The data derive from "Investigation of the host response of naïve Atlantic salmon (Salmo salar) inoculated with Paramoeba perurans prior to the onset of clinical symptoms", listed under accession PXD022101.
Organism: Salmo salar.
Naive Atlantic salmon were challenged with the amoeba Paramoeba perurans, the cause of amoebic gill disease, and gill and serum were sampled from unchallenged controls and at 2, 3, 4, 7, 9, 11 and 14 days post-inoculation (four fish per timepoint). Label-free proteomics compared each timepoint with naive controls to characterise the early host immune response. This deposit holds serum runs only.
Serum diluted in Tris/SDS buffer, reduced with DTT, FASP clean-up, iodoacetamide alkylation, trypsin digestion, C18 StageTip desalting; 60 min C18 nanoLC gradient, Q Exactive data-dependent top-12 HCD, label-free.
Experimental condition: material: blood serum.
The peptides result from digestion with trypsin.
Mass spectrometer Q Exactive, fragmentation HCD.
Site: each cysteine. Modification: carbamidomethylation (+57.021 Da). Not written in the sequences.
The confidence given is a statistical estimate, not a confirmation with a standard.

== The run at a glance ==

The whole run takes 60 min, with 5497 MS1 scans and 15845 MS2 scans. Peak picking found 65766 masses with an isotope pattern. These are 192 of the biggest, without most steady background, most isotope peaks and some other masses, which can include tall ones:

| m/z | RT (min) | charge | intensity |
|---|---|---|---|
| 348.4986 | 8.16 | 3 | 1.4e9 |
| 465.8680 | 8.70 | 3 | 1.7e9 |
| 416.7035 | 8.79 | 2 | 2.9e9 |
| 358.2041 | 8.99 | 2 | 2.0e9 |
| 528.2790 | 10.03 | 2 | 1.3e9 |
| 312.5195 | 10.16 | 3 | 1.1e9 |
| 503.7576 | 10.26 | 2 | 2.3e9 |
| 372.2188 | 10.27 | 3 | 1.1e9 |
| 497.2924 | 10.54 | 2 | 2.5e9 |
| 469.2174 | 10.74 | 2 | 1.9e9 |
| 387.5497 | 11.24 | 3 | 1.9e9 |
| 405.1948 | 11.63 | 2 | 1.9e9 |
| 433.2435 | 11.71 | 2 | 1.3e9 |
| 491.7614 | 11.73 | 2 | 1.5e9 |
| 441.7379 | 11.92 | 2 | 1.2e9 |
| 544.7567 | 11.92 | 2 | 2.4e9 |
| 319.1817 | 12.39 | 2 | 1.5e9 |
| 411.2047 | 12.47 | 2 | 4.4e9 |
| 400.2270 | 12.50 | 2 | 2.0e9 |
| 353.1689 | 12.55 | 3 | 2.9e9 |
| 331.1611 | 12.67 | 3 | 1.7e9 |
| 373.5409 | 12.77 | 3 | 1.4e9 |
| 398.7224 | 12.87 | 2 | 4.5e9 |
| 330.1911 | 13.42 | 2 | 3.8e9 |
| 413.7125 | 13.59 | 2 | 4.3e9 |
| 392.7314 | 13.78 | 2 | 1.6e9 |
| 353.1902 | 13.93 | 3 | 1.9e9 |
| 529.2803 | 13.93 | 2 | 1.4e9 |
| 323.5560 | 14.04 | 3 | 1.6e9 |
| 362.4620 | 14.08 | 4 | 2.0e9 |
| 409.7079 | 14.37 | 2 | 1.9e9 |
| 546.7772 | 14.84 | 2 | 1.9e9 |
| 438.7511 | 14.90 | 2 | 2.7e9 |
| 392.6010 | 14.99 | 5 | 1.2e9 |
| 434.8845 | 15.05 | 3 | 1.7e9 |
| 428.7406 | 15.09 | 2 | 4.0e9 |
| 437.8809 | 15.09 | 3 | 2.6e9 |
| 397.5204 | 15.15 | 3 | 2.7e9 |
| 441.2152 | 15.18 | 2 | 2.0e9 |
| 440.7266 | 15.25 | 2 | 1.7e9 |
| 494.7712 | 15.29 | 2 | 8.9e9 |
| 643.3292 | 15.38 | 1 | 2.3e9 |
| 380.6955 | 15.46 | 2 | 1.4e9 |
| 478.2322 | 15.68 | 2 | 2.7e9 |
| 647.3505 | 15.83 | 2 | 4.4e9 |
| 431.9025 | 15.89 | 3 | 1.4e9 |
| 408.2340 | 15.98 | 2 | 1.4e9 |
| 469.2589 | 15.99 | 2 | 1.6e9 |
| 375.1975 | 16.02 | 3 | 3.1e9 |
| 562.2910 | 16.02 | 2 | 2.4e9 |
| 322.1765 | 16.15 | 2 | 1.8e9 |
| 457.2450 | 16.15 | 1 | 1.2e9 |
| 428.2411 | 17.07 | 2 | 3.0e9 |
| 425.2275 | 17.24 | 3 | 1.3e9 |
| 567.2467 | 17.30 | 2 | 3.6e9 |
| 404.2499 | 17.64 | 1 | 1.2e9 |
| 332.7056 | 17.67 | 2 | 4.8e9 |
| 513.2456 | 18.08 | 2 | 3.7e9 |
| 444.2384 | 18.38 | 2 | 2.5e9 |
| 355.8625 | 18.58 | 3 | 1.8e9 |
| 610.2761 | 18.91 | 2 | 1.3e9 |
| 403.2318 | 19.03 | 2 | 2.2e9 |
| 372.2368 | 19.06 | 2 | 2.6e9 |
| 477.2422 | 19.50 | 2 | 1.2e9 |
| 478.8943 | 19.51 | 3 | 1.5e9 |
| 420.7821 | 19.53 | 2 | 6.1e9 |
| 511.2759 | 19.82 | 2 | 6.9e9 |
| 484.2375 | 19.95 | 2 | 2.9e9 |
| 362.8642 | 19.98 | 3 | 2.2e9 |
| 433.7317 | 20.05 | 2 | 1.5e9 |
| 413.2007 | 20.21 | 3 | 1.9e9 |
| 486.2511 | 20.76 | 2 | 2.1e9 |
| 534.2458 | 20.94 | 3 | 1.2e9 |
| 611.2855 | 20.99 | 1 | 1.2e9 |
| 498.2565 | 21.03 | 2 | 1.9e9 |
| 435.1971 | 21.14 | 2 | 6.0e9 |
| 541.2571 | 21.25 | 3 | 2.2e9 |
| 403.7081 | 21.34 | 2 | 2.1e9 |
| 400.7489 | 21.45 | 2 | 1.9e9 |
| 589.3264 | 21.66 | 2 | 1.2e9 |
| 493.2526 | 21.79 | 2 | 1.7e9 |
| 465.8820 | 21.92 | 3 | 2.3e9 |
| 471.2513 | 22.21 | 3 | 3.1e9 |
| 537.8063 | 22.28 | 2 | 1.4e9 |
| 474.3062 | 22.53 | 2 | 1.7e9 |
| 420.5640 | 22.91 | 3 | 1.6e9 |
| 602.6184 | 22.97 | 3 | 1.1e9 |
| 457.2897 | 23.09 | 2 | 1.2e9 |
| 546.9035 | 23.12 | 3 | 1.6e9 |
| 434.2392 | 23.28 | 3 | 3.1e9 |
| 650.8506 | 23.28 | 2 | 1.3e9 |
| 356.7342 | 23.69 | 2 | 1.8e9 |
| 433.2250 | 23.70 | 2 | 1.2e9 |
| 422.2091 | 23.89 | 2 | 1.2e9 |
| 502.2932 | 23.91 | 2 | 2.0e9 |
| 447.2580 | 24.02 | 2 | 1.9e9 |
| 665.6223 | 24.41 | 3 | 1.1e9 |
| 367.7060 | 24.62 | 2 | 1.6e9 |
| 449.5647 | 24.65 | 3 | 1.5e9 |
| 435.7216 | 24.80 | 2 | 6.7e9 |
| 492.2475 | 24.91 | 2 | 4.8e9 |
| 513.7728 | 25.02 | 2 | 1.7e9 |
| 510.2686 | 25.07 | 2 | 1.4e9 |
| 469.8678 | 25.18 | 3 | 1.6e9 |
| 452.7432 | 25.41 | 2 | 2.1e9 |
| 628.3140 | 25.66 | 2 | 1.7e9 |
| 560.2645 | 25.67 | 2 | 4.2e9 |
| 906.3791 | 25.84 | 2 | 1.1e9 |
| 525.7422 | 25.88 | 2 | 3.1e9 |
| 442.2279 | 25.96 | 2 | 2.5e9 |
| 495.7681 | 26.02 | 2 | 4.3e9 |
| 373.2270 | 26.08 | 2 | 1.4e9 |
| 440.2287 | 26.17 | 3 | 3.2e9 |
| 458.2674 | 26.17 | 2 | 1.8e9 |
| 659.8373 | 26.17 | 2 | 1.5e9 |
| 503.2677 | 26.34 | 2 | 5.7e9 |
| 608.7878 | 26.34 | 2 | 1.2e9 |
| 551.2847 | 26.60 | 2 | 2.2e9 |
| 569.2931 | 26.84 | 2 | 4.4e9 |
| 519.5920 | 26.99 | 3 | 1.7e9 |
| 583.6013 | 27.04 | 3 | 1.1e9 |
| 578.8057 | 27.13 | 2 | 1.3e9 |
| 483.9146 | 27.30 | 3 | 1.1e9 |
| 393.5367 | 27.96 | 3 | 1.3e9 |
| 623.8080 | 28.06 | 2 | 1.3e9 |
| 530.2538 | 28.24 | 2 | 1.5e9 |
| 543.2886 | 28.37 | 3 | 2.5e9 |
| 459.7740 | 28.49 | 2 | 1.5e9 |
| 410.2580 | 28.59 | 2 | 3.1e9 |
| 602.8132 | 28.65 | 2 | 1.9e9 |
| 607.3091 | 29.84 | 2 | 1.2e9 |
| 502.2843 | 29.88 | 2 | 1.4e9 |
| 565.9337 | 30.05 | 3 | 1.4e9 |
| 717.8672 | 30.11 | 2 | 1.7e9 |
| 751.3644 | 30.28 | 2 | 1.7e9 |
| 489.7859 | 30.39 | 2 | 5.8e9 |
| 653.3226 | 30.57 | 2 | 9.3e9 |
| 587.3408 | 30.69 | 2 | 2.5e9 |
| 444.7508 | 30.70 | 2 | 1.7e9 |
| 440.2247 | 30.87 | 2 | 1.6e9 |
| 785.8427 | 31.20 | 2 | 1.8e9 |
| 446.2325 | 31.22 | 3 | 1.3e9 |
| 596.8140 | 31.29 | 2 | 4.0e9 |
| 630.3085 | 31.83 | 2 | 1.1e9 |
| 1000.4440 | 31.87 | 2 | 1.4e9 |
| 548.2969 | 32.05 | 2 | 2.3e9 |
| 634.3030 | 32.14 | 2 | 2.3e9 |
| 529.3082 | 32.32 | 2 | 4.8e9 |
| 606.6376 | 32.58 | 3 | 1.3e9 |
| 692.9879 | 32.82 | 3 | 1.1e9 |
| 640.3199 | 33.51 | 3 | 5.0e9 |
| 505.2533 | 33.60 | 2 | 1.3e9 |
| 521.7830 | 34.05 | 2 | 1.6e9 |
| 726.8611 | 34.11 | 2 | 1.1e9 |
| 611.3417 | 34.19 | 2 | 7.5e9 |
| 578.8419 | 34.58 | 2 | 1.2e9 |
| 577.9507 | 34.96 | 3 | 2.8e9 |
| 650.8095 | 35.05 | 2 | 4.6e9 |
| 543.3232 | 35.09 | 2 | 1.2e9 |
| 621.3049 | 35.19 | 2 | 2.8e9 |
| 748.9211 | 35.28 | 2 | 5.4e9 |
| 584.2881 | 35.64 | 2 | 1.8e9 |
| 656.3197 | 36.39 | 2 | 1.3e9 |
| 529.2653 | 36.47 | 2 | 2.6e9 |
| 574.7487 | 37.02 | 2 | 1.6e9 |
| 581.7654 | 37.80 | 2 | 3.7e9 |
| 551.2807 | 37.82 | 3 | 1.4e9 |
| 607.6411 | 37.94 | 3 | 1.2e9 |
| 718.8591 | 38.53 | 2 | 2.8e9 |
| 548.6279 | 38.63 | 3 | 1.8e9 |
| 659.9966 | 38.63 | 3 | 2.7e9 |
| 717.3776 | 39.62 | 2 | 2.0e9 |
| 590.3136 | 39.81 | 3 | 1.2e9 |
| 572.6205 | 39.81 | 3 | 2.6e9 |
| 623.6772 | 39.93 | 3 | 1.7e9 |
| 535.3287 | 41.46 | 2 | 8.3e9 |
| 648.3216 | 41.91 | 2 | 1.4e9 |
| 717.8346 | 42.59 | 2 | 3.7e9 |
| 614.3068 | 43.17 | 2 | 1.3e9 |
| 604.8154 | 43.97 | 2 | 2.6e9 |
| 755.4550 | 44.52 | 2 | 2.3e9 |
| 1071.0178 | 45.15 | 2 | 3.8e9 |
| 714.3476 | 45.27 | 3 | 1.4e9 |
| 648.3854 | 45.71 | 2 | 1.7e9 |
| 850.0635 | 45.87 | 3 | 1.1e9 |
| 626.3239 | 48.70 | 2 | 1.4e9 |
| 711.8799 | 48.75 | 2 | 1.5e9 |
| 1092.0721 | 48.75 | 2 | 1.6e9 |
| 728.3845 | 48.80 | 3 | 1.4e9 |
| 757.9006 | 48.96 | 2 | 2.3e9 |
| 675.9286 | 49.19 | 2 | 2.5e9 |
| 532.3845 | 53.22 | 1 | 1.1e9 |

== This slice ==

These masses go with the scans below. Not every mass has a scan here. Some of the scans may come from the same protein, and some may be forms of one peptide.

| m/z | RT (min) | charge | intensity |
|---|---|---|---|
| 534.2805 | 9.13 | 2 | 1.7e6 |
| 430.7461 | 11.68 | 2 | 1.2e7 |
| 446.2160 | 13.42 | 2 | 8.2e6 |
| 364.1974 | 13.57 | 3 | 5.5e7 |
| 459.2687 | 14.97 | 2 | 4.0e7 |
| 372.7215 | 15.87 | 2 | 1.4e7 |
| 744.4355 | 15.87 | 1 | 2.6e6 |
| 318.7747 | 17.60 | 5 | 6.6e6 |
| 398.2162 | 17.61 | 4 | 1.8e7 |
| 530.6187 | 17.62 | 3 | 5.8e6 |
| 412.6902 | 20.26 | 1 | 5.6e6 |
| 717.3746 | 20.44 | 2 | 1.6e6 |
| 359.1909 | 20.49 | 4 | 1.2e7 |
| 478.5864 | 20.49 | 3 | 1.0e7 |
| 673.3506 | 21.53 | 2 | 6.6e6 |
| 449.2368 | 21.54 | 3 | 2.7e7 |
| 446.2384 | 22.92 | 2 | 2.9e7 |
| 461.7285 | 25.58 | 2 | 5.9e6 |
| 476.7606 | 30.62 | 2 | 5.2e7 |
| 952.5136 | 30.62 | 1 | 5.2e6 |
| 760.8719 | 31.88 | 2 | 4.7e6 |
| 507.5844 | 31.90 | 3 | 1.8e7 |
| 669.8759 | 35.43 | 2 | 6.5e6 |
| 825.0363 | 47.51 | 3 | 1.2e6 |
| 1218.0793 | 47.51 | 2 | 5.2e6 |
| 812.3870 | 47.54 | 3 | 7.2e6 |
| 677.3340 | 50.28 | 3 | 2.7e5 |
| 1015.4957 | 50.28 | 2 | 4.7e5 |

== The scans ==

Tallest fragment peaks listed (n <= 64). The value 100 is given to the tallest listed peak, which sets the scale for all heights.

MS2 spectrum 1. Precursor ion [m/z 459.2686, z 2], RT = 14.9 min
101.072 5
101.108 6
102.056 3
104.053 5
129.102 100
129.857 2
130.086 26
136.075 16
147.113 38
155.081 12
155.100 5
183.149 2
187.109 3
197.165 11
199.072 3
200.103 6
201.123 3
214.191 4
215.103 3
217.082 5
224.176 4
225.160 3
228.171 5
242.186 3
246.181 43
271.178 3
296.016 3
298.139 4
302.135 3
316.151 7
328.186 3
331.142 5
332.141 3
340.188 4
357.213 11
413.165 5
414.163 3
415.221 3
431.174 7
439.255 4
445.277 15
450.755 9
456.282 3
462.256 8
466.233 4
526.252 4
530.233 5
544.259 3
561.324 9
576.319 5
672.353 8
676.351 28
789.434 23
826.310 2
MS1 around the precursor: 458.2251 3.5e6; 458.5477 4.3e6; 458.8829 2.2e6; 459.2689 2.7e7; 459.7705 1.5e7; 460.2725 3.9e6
Annotation: 147.113 [y1], 246.181 [y2], 462.256 [y4], 561.324 [y5], 676.351 [y6], 789.434 [y7], 242.186 [b2], 357.213 [b3], 456.282 [b4], 672.353 [b6], 129.102 [y1-18], 130.086 [y1-17], 228.171 [y2-18], 224.176 [b2-18], 225.160 [b2-17], 340.188 [b3-17], 439.255 [b4-17], 101.108 [a1], 214.191 [a2], 450.755 [precursor-17^2], 187.109 [internal VS], 199.072 [internal SE-18], 215.103 [internal DV], 217.082 [internal SE], 298.139 [internal VSE-18], 302.135 [internal DVS], 316.151 [internal VSE], 328.186 [internal LDV], 415.221 [internal LDVS], 431.174 [internal DVSE], 102.056 [imm. E]
Candidate: KLDVSEVK (prob. 0.99)

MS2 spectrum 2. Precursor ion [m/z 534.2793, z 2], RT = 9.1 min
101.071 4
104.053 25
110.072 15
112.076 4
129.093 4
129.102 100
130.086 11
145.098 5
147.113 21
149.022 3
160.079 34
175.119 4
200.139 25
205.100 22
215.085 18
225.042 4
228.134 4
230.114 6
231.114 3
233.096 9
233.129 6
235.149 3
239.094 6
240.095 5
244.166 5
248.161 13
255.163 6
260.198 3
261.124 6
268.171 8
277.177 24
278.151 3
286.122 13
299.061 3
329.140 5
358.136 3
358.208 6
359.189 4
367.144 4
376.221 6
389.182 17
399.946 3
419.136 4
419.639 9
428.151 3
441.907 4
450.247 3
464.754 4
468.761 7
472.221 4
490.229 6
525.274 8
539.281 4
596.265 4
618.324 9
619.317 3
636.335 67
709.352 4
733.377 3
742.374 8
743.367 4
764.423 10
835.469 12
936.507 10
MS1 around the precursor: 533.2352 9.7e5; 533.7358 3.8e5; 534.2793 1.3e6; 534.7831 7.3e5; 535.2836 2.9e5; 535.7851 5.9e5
Annotation: 147.113 [y1], 248.161 [y2], 376.221 [y3], 539.281 [y4], 636.335 [y5], 764.423 [y6], 835.469 [y7], 936.507 [y8], 468.761 [y8^2], 233.096 [b2], 129.102 [y1-18], 130.086 [y1-17], 358.208 [y3-18], 359.189 [y3-17], 618.324 [y5-18], 215.085 [b2-18], 286.122 [b3-18], 205.100 [a2], 525.274 [precursor-18^2], 200.139 [internal AK], 230.114 [internal QT], 233.129 [internal PY-28], 261.124 [internal PY], 389.182 [internal PYQ], 490.229 [internal PYQT], 101.071 [imm. Q], 104.053 [imm. M]
Candidate: MTAKPYQTK (prob. 0.99)

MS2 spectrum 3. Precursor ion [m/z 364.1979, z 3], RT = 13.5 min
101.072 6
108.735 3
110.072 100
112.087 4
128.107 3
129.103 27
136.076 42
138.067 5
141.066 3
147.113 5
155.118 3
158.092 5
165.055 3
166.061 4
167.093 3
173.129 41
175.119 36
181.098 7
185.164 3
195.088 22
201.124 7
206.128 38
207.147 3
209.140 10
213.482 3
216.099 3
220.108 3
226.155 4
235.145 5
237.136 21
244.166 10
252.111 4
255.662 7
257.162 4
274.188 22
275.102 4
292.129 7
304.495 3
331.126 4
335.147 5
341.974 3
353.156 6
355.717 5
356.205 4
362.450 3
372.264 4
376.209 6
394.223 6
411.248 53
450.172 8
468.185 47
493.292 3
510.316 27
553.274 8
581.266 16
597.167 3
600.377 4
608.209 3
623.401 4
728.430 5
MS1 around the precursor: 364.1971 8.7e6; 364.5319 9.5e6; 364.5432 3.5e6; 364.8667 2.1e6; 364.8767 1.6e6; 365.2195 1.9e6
Annotation: 175.119 [y1], 274.188 [y2], 411.248 [y3], 206.128 [y3^2], 510.316 [y4], 255.662 [y4^2], 623.401 [y5], 195.088 [b2], 252.111 [b3], 353.156 [b4], 468.185 [b5], 581.266 [b6], 158.092 [y1-17], 257.162 [y2-17], 394.223 [y3-17], 493.292 [y4-17], 335.147 [b4-18], 450.172 [b5-18], 167.093 [a2], 553.274 [a6], 209.140 [internal VH-28], 216.099 [internal GGT], 237.136 [internal VH], 331.126 [internal GGTD], 110.072 [imm. H], 112.087 [imm. R-17]
Candidate: HGGTDIVHVR (prob. 0.99)

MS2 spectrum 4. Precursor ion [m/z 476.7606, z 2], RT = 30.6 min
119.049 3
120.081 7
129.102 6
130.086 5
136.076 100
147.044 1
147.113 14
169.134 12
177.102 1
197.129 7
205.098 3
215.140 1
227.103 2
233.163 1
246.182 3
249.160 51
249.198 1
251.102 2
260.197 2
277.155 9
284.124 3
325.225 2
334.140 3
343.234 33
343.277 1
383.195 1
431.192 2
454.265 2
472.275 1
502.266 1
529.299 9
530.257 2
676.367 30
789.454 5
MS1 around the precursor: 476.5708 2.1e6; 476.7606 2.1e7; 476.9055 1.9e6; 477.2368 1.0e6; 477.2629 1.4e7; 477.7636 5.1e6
Annotation: 147.113 [y1], 246.182 [y2], 343.234 [y3], 472.275 [y4], 529.299 [y5], 676.367 [y6], 789.454 [y7], 277.155 [b2], 129.102 [y1-18], 130.086 [y1-17], 325.225 [y3-18], 454.265 [y4-18], 249.160 [a2], 169.134 [internal PV-28], 177.102 [internal FG-28], 197.129 [internal PV], 205.098 [internal FG], 227.103 [internal EP], 284.124 [internal GEP], 334.140 [internal FGE], 383.195 [internal GEPV], 431.192 [internal FGEP], 120.081 [imm. F], 136.076 [imm. Y]
Candidate: YLFGEPVK (prob. 0.99)

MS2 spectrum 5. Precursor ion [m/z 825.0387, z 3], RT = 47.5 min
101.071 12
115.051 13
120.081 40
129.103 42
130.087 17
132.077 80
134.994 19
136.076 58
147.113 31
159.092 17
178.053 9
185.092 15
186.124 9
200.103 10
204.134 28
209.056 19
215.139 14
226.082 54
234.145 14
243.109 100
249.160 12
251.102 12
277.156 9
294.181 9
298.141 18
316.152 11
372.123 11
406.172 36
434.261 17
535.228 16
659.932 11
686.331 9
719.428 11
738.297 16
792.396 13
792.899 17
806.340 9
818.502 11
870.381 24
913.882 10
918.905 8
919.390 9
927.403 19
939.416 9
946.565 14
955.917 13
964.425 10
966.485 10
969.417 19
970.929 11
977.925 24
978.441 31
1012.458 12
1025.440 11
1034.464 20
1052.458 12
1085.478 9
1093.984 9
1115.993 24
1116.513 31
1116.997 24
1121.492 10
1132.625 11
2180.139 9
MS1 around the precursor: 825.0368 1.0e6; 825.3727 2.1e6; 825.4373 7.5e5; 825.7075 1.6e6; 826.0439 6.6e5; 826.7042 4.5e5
Annotation: 147.113 [y1], 204.134 [y2], 870.381 [y16^2], 927.403 [y17^2], 977.925 [y18^2], 1034.464 [y19^2], 1115.993 [y20^2], 243.109 [b2], 406.172 [b3], 129.103 [y1-18], 130.087 [y1-17], 186.124 [y2-18], 969.417 [y18-17^2], 226.082 [b2-17], 101.071 [imm. Q], 136.076 [imm. Y]
Candidate: NQYLTNPYSVAMTSYALANEGK with a calcium ion in place of two protons (+37.947 Da) (unlocalised) (prob. 0.40)

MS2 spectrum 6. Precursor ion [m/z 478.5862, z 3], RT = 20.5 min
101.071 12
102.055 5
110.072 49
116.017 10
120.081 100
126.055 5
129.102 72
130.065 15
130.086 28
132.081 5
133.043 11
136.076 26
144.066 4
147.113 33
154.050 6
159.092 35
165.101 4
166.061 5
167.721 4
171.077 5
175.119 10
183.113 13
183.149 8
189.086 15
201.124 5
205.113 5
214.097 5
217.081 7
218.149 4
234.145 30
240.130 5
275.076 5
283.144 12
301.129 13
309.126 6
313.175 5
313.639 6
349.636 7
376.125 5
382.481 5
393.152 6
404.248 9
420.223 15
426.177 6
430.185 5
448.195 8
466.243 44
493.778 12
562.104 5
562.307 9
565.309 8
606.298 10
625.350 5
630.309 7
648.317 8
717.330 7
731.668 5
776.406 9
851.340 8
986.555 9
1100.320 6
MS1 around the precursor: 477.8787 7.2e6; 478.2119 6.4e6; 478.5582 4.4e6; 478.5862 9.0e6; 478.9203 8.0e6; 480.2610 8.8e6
Annotation: 147.113 [y1], 404.248 [y4], 648.317 [y6], 776.406 [y7], 986.555 [y9], 493.778 [y9^2], 562.307 [y10^2], 448.195 [b3], 129.102 [y1-18], 130.086 [y1-17], 630.309 [y6-18], 430.185 [b3-18], 283.144 [a2], 183.113 [internal SL-18], 201.124 [internal SL], 301.129 [internal YH], 102.055 [imm. E], 110.072 [imm. H], 120.081 [imm. F], 136.076 [imm. Y]
Candidate: FYHPLKEDGSLK (prob. 0.99)

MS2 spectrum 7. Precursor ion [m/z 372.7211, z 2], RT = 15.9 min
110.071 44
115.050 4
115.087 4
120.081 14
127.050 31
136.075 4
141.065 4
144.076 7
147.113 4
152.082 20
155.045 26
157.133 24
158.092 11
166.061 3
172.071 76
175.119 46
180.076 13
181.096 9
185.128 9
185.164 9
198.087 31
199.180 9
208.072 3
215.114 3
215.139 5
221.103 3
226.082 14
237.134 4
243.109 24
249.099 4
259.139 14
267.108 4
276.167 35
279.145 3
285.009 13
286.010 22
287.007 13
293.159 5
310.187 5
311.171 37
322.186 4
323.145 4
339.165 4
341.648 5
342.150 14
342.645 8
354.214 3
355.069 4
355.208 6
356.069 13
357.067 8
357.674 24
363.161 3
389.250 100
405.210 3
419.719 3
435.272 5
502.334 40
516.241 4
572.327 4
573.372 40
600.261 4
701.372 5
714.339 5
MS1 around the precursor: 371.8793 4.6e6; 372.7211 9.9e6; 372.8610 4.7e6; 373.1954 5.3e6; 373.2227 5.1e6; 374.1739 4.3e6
Annotation: 175.119 [y1], 276.167 [y2], 389.250 [y3], 502.334 [y4], 573.372 [y5], 172.071 [b2], 243.109 [b3], 158.092 [y1-17], 259.139 [y2-17], 155.045 [b2-17], 226.082 [b3-17], 339.165 [b4-17], 144.076 [a2], 215.114 [a3], 157.133 [internal AL-28], 185.128 [internal AL], 215.139 [internal LT]
Candidate: GNALLTR (prob. 0.99)

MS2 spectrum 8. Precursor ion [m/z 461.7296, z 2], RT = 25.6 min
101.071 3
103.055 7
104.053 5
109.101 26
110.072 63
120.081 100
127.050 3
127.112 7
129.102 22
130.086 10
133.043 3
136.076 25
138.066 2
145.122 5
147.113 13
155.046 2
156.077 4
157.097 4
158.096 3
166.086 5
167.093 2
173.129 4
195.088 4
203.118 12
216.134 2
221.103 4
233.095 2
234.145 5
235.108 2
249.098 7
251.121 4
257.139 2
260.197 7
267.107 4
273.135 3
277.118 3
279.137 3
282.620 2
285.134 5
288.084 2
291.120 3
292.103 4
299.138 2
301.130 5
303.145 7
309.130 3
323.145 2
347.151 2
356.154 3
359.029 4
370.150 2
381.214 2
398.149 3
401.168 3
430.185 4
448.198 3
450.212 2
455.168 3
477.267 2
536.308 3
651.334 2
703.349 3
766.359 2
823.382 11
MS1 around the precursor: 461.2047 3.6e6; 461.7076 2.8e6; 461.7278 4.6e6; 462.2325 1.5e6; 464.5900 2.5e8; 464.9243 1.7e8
Annotation: 147.113 [y1], 260.197 [y2], 536.308 [y4], 651.334 [y5], 766.359 [y6], 823.382 [y7], 157.097 [b2], 130.086 [y1-17], 129.102 [a2], 288.084 [internal GDD], 120.081 [imm. F]
Candidate: VGDDFELK (prob. 0.99)

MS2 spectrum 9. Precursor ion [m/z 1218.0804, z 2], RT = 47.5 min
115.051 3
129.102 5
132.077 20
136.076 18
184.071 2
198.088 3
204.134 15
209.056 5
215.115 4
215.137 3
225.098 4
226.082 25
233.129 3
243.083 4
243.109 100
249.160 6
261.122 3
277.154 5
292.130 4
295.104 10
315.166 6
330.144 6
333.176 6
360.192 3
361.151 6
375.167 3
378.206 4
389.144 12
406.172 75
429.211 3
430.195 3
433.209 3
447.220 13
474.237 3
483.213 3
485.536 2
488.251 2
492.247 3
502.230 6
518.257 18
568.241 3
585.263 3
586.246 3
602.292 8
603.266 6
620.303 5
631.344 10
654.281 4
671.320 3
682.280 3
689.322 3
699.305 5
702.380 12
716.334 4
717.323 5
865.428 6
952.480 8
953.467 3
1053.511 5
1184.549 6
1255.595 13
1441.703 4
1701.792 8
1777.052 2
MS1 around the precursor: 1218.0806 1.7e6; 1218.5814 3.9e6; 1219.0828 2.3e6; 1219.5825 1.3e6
Annotation: 204.134 [y2], 333.176 [y3], 447.220 [y4], 518.257 [y5], 631.344 [y6], 702.380 [y7], 865.428 [y8], 952.480 [y9], 1053.511 [y10], 1184.549 [y11], 1255.595 [y12], 1441.703 [y14], 1701.792 [y16], 243.109 [b2], 406.172 [b3], 620.303 [b5], 129.102 [y1-18], 315.166 [y3-18], 429.211 [y4-18], 430.195 [y4-17], 225.098 [b2-18], 226.082 [b2-17], 389.144 [b3-17], 502.230 [b4-17], 602.292 [b5-18], 603.266 [b5-17], 716.334 [b6-18], 717.323 [b6-17], 215.115 [a2], 215.137 [internal LT], 233.129 [internal PY-28], 249.160 [internal YL-28], 261.122 [internal PY], 277.154 [internal YL], 292.130 [internal QY], 375.167 [internal NPY], 492.247 [internal YLTN], 136.076 [imm. Y]
Candidate: NQYLTNPYSVAMTSYALANEGK (prob. 0.99)

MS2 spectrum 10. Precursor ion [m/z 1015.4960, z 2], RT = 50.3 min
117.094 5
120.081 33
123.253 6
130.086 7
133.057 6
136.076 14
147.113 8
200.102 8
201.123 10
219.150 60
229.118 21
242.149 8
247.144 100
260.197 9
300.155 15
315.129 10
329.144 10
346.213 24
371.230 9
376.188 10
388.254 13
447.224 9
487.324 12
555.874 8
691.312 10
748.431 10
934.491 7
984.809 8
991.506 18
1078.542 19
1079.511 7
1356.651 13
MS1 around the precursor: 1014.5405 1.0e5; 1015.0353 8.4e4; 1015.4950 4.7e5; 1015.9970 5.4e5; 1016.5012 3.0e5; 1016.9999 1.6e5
Annotation: 147.113 [y1], 260.197 [y2], 388.254 [y3], 487.324 [y4], 748.431 [y6], 934.491 [y8], 991.506 [y9], 1078.542 [y10], 1356.651 [y12], 247.144 [b2], 346.213 [b3], 130.086 [y1-17], 371.230 [y3-17], 219.150 [a2], 200.102 [internal AQ], 201.123 [internal VE-28], 229.118 [internal VE], 242.149 [internal QI], 300.155 [internal VEA], 315.129 [internal AQD], 329.144 [internal EAQ], 376.188 [internal FVE], 447.224 [internal FVEA], 120.081 [imm. F], 136.076 [imm. Y]
Candidate: VFVEAQDYSGADFNVQIK (prob. 0.99)

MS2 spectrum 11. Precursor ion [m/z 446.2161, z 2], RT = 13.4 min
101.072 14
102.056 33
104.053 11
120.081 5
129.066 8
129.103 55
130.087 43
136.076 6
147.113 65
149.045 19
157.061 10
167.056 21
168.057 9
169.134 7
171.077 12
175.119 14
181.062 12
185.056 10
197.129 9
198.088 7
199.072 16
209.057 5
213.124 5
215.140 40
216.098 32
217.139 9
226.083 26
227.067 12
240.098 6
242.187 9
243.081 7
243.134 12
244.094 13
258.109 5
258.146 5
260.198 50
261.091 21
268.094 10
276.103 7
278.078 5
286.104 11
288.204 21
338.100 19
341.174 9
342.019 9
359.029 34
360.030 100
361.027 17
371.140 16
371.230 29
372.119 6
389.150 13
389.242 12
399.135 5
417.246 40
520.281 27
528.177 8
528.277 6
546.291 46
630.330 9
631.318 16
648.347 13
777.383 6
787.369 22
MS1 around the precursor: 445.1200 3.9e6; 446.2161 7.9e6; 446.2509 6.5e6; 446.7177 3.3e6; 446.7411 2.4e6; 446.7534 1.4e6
Annotation: 147.113 [y1], 260.198 [y2], 389.242 [y3], 520.281 [y4], 648.347 [y5], 777.383 [y6], 244.094 [b2], 129.103 [y1-18], 130.087 [y1-17], 242.187 [y2-18], 371.230 [y3-18], 630.330 [y5-18], 631.318 [y5-17], 226.083 [b2-18], 227.067 [b2-17], 216.098 [a2], 371.140 [internal EQM-18], 389.150 [internal EQM], 101.072 [imm. Q], 102.056 [imm. E], 104.053 [imm. M]
Candidate: NEQMEIK (prob. 0.99)

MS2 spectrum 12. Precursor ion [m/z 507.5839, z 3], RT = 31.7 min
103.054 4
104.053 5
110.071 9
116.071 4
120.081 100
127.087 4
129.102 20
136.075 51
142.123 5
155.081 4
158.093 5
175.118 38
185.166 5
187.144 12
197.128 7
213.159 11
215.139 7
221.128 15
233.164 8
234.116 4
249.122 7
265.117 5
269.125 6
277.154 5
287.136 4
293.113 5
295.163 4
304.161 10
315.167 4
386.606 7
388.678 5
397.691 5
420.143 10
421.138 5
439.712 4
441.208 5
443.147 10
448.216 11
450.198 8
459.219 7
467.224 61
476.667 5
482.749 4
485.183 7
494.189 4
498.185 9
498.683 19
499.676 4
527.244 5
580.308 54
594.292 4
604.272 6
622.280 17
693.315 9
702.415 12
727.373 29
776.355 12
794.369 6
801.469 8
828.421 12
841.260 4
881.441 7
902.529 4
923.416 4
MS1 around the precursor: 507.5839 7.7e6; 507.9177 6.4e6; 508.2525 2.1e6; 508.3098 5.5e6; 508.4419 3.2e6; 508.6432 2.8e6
Annotation: 175.118 [y1], 304.161 [y2], 467.224 [y3], 234.116 [y3^2], 580.308 [y4], 727.373 [y5], 828.421 [y6], 315.167 [b3], 459.219 [b5], 622.280 [b6], 693.315 [b7], 794.369 [b8], 397.691 [b8^2], 158.093 [y1-17], 287.136 [y2-17], 450.198 [y3-17], 881.441 [y7-18], 441.208 [b5-18], 604.272 [b6-18], 776.355 [b8-18], 388.678 [b8-18^2], 923.416 [b9-18], 594.292 [a6], 221.128 [internal TF-28], 249.122 [internal TF], 265.117 [internal YE-28], 277.154 [internal LY], 293.113 [internal YE], 120.081 [imm. F], 136.075 [imm. Y]
Candidate: KADGSYATFLYER (prob. 0.99)

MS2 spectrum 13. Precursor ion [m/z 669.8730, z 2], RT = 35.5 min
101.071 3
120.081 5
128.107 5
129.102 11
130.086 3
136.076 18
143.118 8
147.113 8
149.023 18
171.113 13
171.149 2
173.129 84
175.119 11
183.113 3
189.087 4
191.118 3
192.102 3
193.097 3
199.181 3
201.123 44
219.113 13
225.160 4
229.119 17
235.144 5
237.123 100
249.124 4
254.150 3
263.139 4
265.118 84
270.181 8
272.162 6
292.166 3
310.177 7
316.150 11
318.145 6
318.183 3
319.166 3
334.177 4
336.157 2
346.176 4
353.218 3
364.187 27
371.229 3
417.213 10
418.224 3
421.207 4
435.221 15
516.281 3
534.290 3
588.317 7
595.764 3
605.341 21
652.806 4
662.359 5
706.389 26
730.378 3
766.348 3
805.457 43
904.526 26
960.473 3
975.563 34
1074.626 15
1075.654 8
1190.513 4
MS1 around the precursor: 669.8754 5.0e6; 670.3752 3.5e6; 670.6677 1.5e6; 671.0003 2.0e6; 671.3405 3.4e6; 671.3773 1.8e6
Annotation: 175.119 [y1], 605.341 [y5], 706.389 [y6], 805.457 [y7], 904.526 [y8], 975.563 [y9], 1074.626 [y10], 265.118 [b2], 364.187 [b3], 435.221 [b4], 534.290 [b5], 588.317 [y5-17], 346.176 [b3-18], 417.213 [b4-18], 516.281 [b5-18], 237.123 [a2], 143.118 [internal VA-28], 171.113 [internal VA], 173.129 [internal VT-28], 183.113 [internal VT-18], 201.123 [internal VT], 235.144 [internal YV-28], 263.139 [internal YV], 270.181 [internal VAV], 318.145 [internal PYG], 334.177 [internal YVA], 371.229 [internal AVVT], 136.076 [imm. Y]
Candidate: TYVAVVTPYGIR (prob. 0.99)

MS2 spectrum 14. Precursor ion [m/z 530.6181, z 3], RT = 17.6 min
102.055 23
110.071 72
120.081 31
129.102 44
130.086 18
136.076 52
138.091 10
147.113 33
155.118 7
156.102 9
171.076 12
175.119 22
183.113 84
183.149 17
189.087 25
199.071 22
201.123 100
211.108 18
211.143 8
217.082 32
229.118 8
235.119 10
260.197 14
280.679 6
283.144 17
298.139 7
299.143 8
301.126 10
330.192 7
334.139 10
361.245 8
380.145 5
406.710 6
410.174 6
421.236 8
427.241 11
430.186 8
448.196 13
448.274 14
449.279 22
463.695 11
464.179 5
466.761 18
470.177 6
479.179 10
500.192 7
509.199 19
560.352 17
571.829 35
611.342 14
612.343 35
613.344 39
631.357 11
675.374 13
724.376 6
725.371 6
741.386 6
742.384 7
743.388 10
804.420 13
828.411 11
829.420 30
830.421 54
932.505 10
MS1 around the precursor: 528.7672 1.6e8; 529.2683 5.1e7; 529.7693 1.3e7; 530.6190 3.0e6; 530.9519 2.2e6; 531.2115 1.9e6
Relative to scan 6, this peptide measures about 156.10 Da heavier. Recurring here: that scan's b3. Shifted by that mass, divided by the ion's charge: that scan's y4 to 560.352 (y5 here), y6 to 804.420 (y7 here), y7 to 932.505 (y8 here), y9^2 to 571.829 (y10^2 here).
Annotation: 175.119 [y1], 560.352 [y5], 280.679 [y5^2], 675.374 [y6], 804.420 [y7], 932.505 [y8], 466.761 [y8^2], 571.829 [y10^2], 427.241 [y11^3], 448.196 [b3], 631.357 [y11-18^2], 430.186 [b3-18], 283.144 [a2], 102.055 [imm. E], 110.071 [imm. H], 120.081 [imm. F], 136.076 [imm. Y]
Candidate: FYHPLKEDGSLKR (prob. 0.99)

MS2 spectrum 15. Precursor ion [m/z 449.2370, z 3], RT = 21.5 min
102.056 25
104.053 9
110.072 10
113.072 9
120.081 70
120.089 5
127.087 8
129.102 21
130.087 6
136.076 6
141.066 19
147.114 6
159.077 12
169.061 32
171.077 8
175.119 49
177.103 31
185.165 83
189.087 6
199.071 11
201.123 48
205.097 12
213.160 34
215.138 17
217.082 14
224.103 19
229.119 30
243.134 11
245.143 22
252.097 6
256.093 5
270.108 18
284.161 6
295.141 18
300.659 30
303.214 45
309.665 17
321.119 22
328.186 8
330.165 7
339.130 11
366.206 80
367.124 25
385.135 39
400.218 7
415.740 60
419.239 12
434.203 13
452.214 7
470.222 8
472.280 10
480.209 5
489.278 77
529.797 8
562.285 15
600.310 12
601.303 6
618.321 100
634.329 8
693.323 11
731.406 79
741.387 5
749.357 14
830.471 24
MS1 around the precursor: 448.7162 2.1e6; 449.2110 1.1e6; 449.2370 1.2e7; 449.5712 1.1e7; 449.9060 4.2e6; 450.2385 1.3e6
Annotation: 175.119 [y1], 303.214 [y2], 489.278 [y4], 245.143 [y4^2], 618.321 [y5], 309.665 [y5^2], 731.406 [y6], 366.206 [y6^2], 830.471 [y7], 415.740 [y7^2], 472.280 [y8^2], 529.797 [y9^2], 600.310 [y5-18], 300.659 [y5-18^2], 169.061 [b2-18], 270.108 [b3-18], 385.135 [b4-18], 102.056 [a1], 159.077 [a2], 185.165 [internal IV-28], 189.087 [internal TD-28], 199.071 [internal TD-18], 201.123 [internal DI-28], 213.160 [internal IV], 215.138 [internal LE-28], 217.082 [internal TD], 229.119 [internal DI], 243.134 [internal LE], 328.186 [internal DIV], 330.165 [internal TDI]
Candidate: EGTDIVLEGEKR (prob. 0.99)

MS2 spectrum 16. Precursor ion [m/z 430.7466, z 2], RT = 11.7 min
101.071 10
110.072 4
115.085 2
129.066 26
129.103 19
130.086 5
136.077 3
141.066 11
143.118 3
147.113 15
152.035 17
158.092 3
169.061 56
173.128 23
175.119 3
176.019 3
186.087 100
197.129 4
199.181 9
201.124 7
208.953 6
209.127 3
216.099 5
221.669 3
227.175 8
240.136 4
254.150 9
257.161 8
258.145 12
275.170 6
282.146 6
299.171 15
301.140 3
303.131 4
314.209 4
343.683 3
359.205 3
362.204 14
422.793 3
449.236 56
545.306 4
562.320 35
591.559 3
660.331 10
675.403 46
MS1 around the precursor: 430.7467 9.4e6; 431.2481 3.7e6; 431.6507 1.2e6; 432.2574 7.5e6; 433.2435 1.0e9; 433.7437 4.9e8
Annotation: 147.113 [y1], 275.170 [y2], 362.204 [y3], 449.236 [y4], 562.320 [y5], 675.403 [y6], 186.087 [b2], 299.171 [b3], 129.103 [y1-18], 130.086 [y1-17], 257.161 [y2-18], 258.145 [y2-17], 169.061 [b2-17], 282.146 [b3-17], 158.092 [a2], 173.128 [internal IS-28], 199.181 [internal LI-28], 201.124 [internal IS], 216.099 [internal SQ], 227.175 [internal LI], 303.131 [internal SSQ], 314.209 [internal LIS], 101.071 [imm. Q]
Candidate: GQLISSQK (prob. 0.99)

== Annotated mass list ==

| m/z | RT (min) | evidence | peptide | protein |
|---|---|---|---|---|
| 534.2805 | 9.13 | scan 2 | MTAKPYQTK | LOW QUALITY PROTEIN: complement C3 (A0A1S3PMF1) |
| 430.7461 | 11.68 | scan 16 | GQLISSQK | LOW QUALITY PROTEIN: complement C3 (A0A1S3PMF1) |
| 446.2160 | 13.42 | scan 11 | NEQMEIK | LOW QUALITY PROTEIN: complement C3 (A0A1S3PMF1) |
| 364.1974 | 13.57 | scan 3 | HGGTDIVHVR | LOW QUALITY PROTEIN: complement C3 (A0A1S3PMF1) |
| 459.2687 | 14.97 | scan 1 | KLDVSEVK | LOW QUALITY PROTEIN: complement C3 (A0A1S3PMF1) |
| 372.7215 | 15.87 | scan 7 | GNALLTR | LOW QUALITY PROTEIN: complement C3 (A0A1S3PMF1) |
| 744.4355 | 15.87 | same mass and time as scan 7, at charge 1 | GNALLTR | LOW QUALITY PROTEIN: complement C3 (A0A1S3PMF1) |
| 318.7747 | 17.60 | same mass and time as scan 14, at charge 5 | FYHPLKEDGSLKR | LOW QUALITY PROTEIN: complement C3 (A0A1S3PMF1) |
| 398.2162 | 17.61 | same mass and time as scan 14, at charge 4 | FYHPLKEDGSLKR | LOW QUALITY PROTEIN: complement C3 (A0A1S3PMF1) |
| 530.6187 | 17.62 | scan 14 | FYHPLKEDGSLKR | LOW QUALITY PROTEIN: complement C3 (A0A1S3PMF1) |
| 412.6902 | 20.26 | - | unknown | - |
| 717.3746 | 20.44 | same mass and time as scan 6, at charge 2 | FYHPLKEDGSLK | LOW QUALITY PROTEIN: complement C3 (A0A1S3PMF1) |
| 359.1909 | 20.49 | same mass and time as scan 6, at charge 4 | FYHPLKEDGSLK | LOW QUALITY PROTEIN: complement C3 (A0A1S3PMF1) |
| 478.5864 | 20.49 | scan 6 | FYHPLKEDGSLK | LOW QUALITY PROTEIN: complement C3 (A0A1S3PMF1) |
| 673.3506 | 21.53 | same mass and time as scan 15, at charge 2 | EGTDIVLEGEKR | LOW QUALITY PROTEIN: complement C3 (A0A1S3PMF1) |
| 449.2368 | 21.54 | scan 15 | EGTDIVLEGEKR | LOW QUALITY PROTEIN: complement C3 (A0A1S3PMF1) |
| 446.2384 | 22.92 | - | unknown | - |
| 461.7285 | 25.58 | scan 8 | VGDDFELK | F13A |
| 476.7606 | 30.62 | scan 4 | YLFGEPVK | LOW QUALITY PROTEIN: complement C3 (A0A1S3PMF1) |
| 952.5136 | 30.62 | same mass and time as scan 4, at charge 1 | YLFGEPVK | LOW QUALITY PROTEIN: complement C3 (A0A1S3PMF1) |
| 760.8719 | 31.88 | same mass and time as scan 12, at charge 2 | KADGSYATFLYER | LOW QUALITY PROTEIN: complement C3 (A0A1S3PMF1) |
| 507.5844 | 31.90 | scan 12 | KADGSYATFLYER | LOW QUALITY PROTEIN: complement C3 (A0A1S3PMF1) |
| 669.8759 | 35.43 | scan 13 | TYVAVVTPYGIR | F13A |
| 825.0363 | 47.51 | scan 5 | NQYLTNPYSVAMTSYALANEGK + a calcium ion in place of two protons (+37.947 Da) (site open) (only a guess) | LOW QUALITY PROTEIN: complement C3 (A0A1S3PMF1), if the peptide is right |
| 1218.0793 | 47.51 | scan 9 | NQYLTNPYSVAMTSYALANEGK | LOW QUALITY PROTEIN: complement C3 (A0A1S3PMF1) |
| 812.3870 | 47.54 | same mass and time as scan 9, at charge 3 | NQYLTNPYSVAMTSYALANEGK | LOW QUALITY PROTEIN: complement C3 (A0A1S3PMF1) |
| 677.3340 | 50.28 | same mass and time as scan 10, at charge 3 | VFVEAQDYSGADFNVQIK | LOW QUALITY PROTEIN: complement C3 (A0A1S3PMF1) |
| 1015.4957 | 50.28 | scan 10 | VFVEAQDYSGADFNVQIK | LOW QUALITY PROTEIN: complement C3 (A0A1S3PMF1) |

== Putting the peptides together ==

- Scans 1, 2, 3, 4, 6, 7, 9, 10, 11, 12, 14, 15 and 16: 13 peptides of LOW QUALITY PROTEIN: complement C3 (LOC106586139, A0A1S3PMF1). These scans cover residues 41-58, 257-264, 438-446, 495-502, 831-837, 940-949, 1047-1059, 1164-1185, 1301-1307, 1478-1490, 1509-1516 and 1556-1567 of its 1649 residues. Scan 5 may belong here too.
- Scans 8 and 13: 2 peptides of protein-glutamine gamma-glutamyltransferase (F13A, C0H9Z9). These scans cover residues 167-178 and 534-541 of its 732 residues.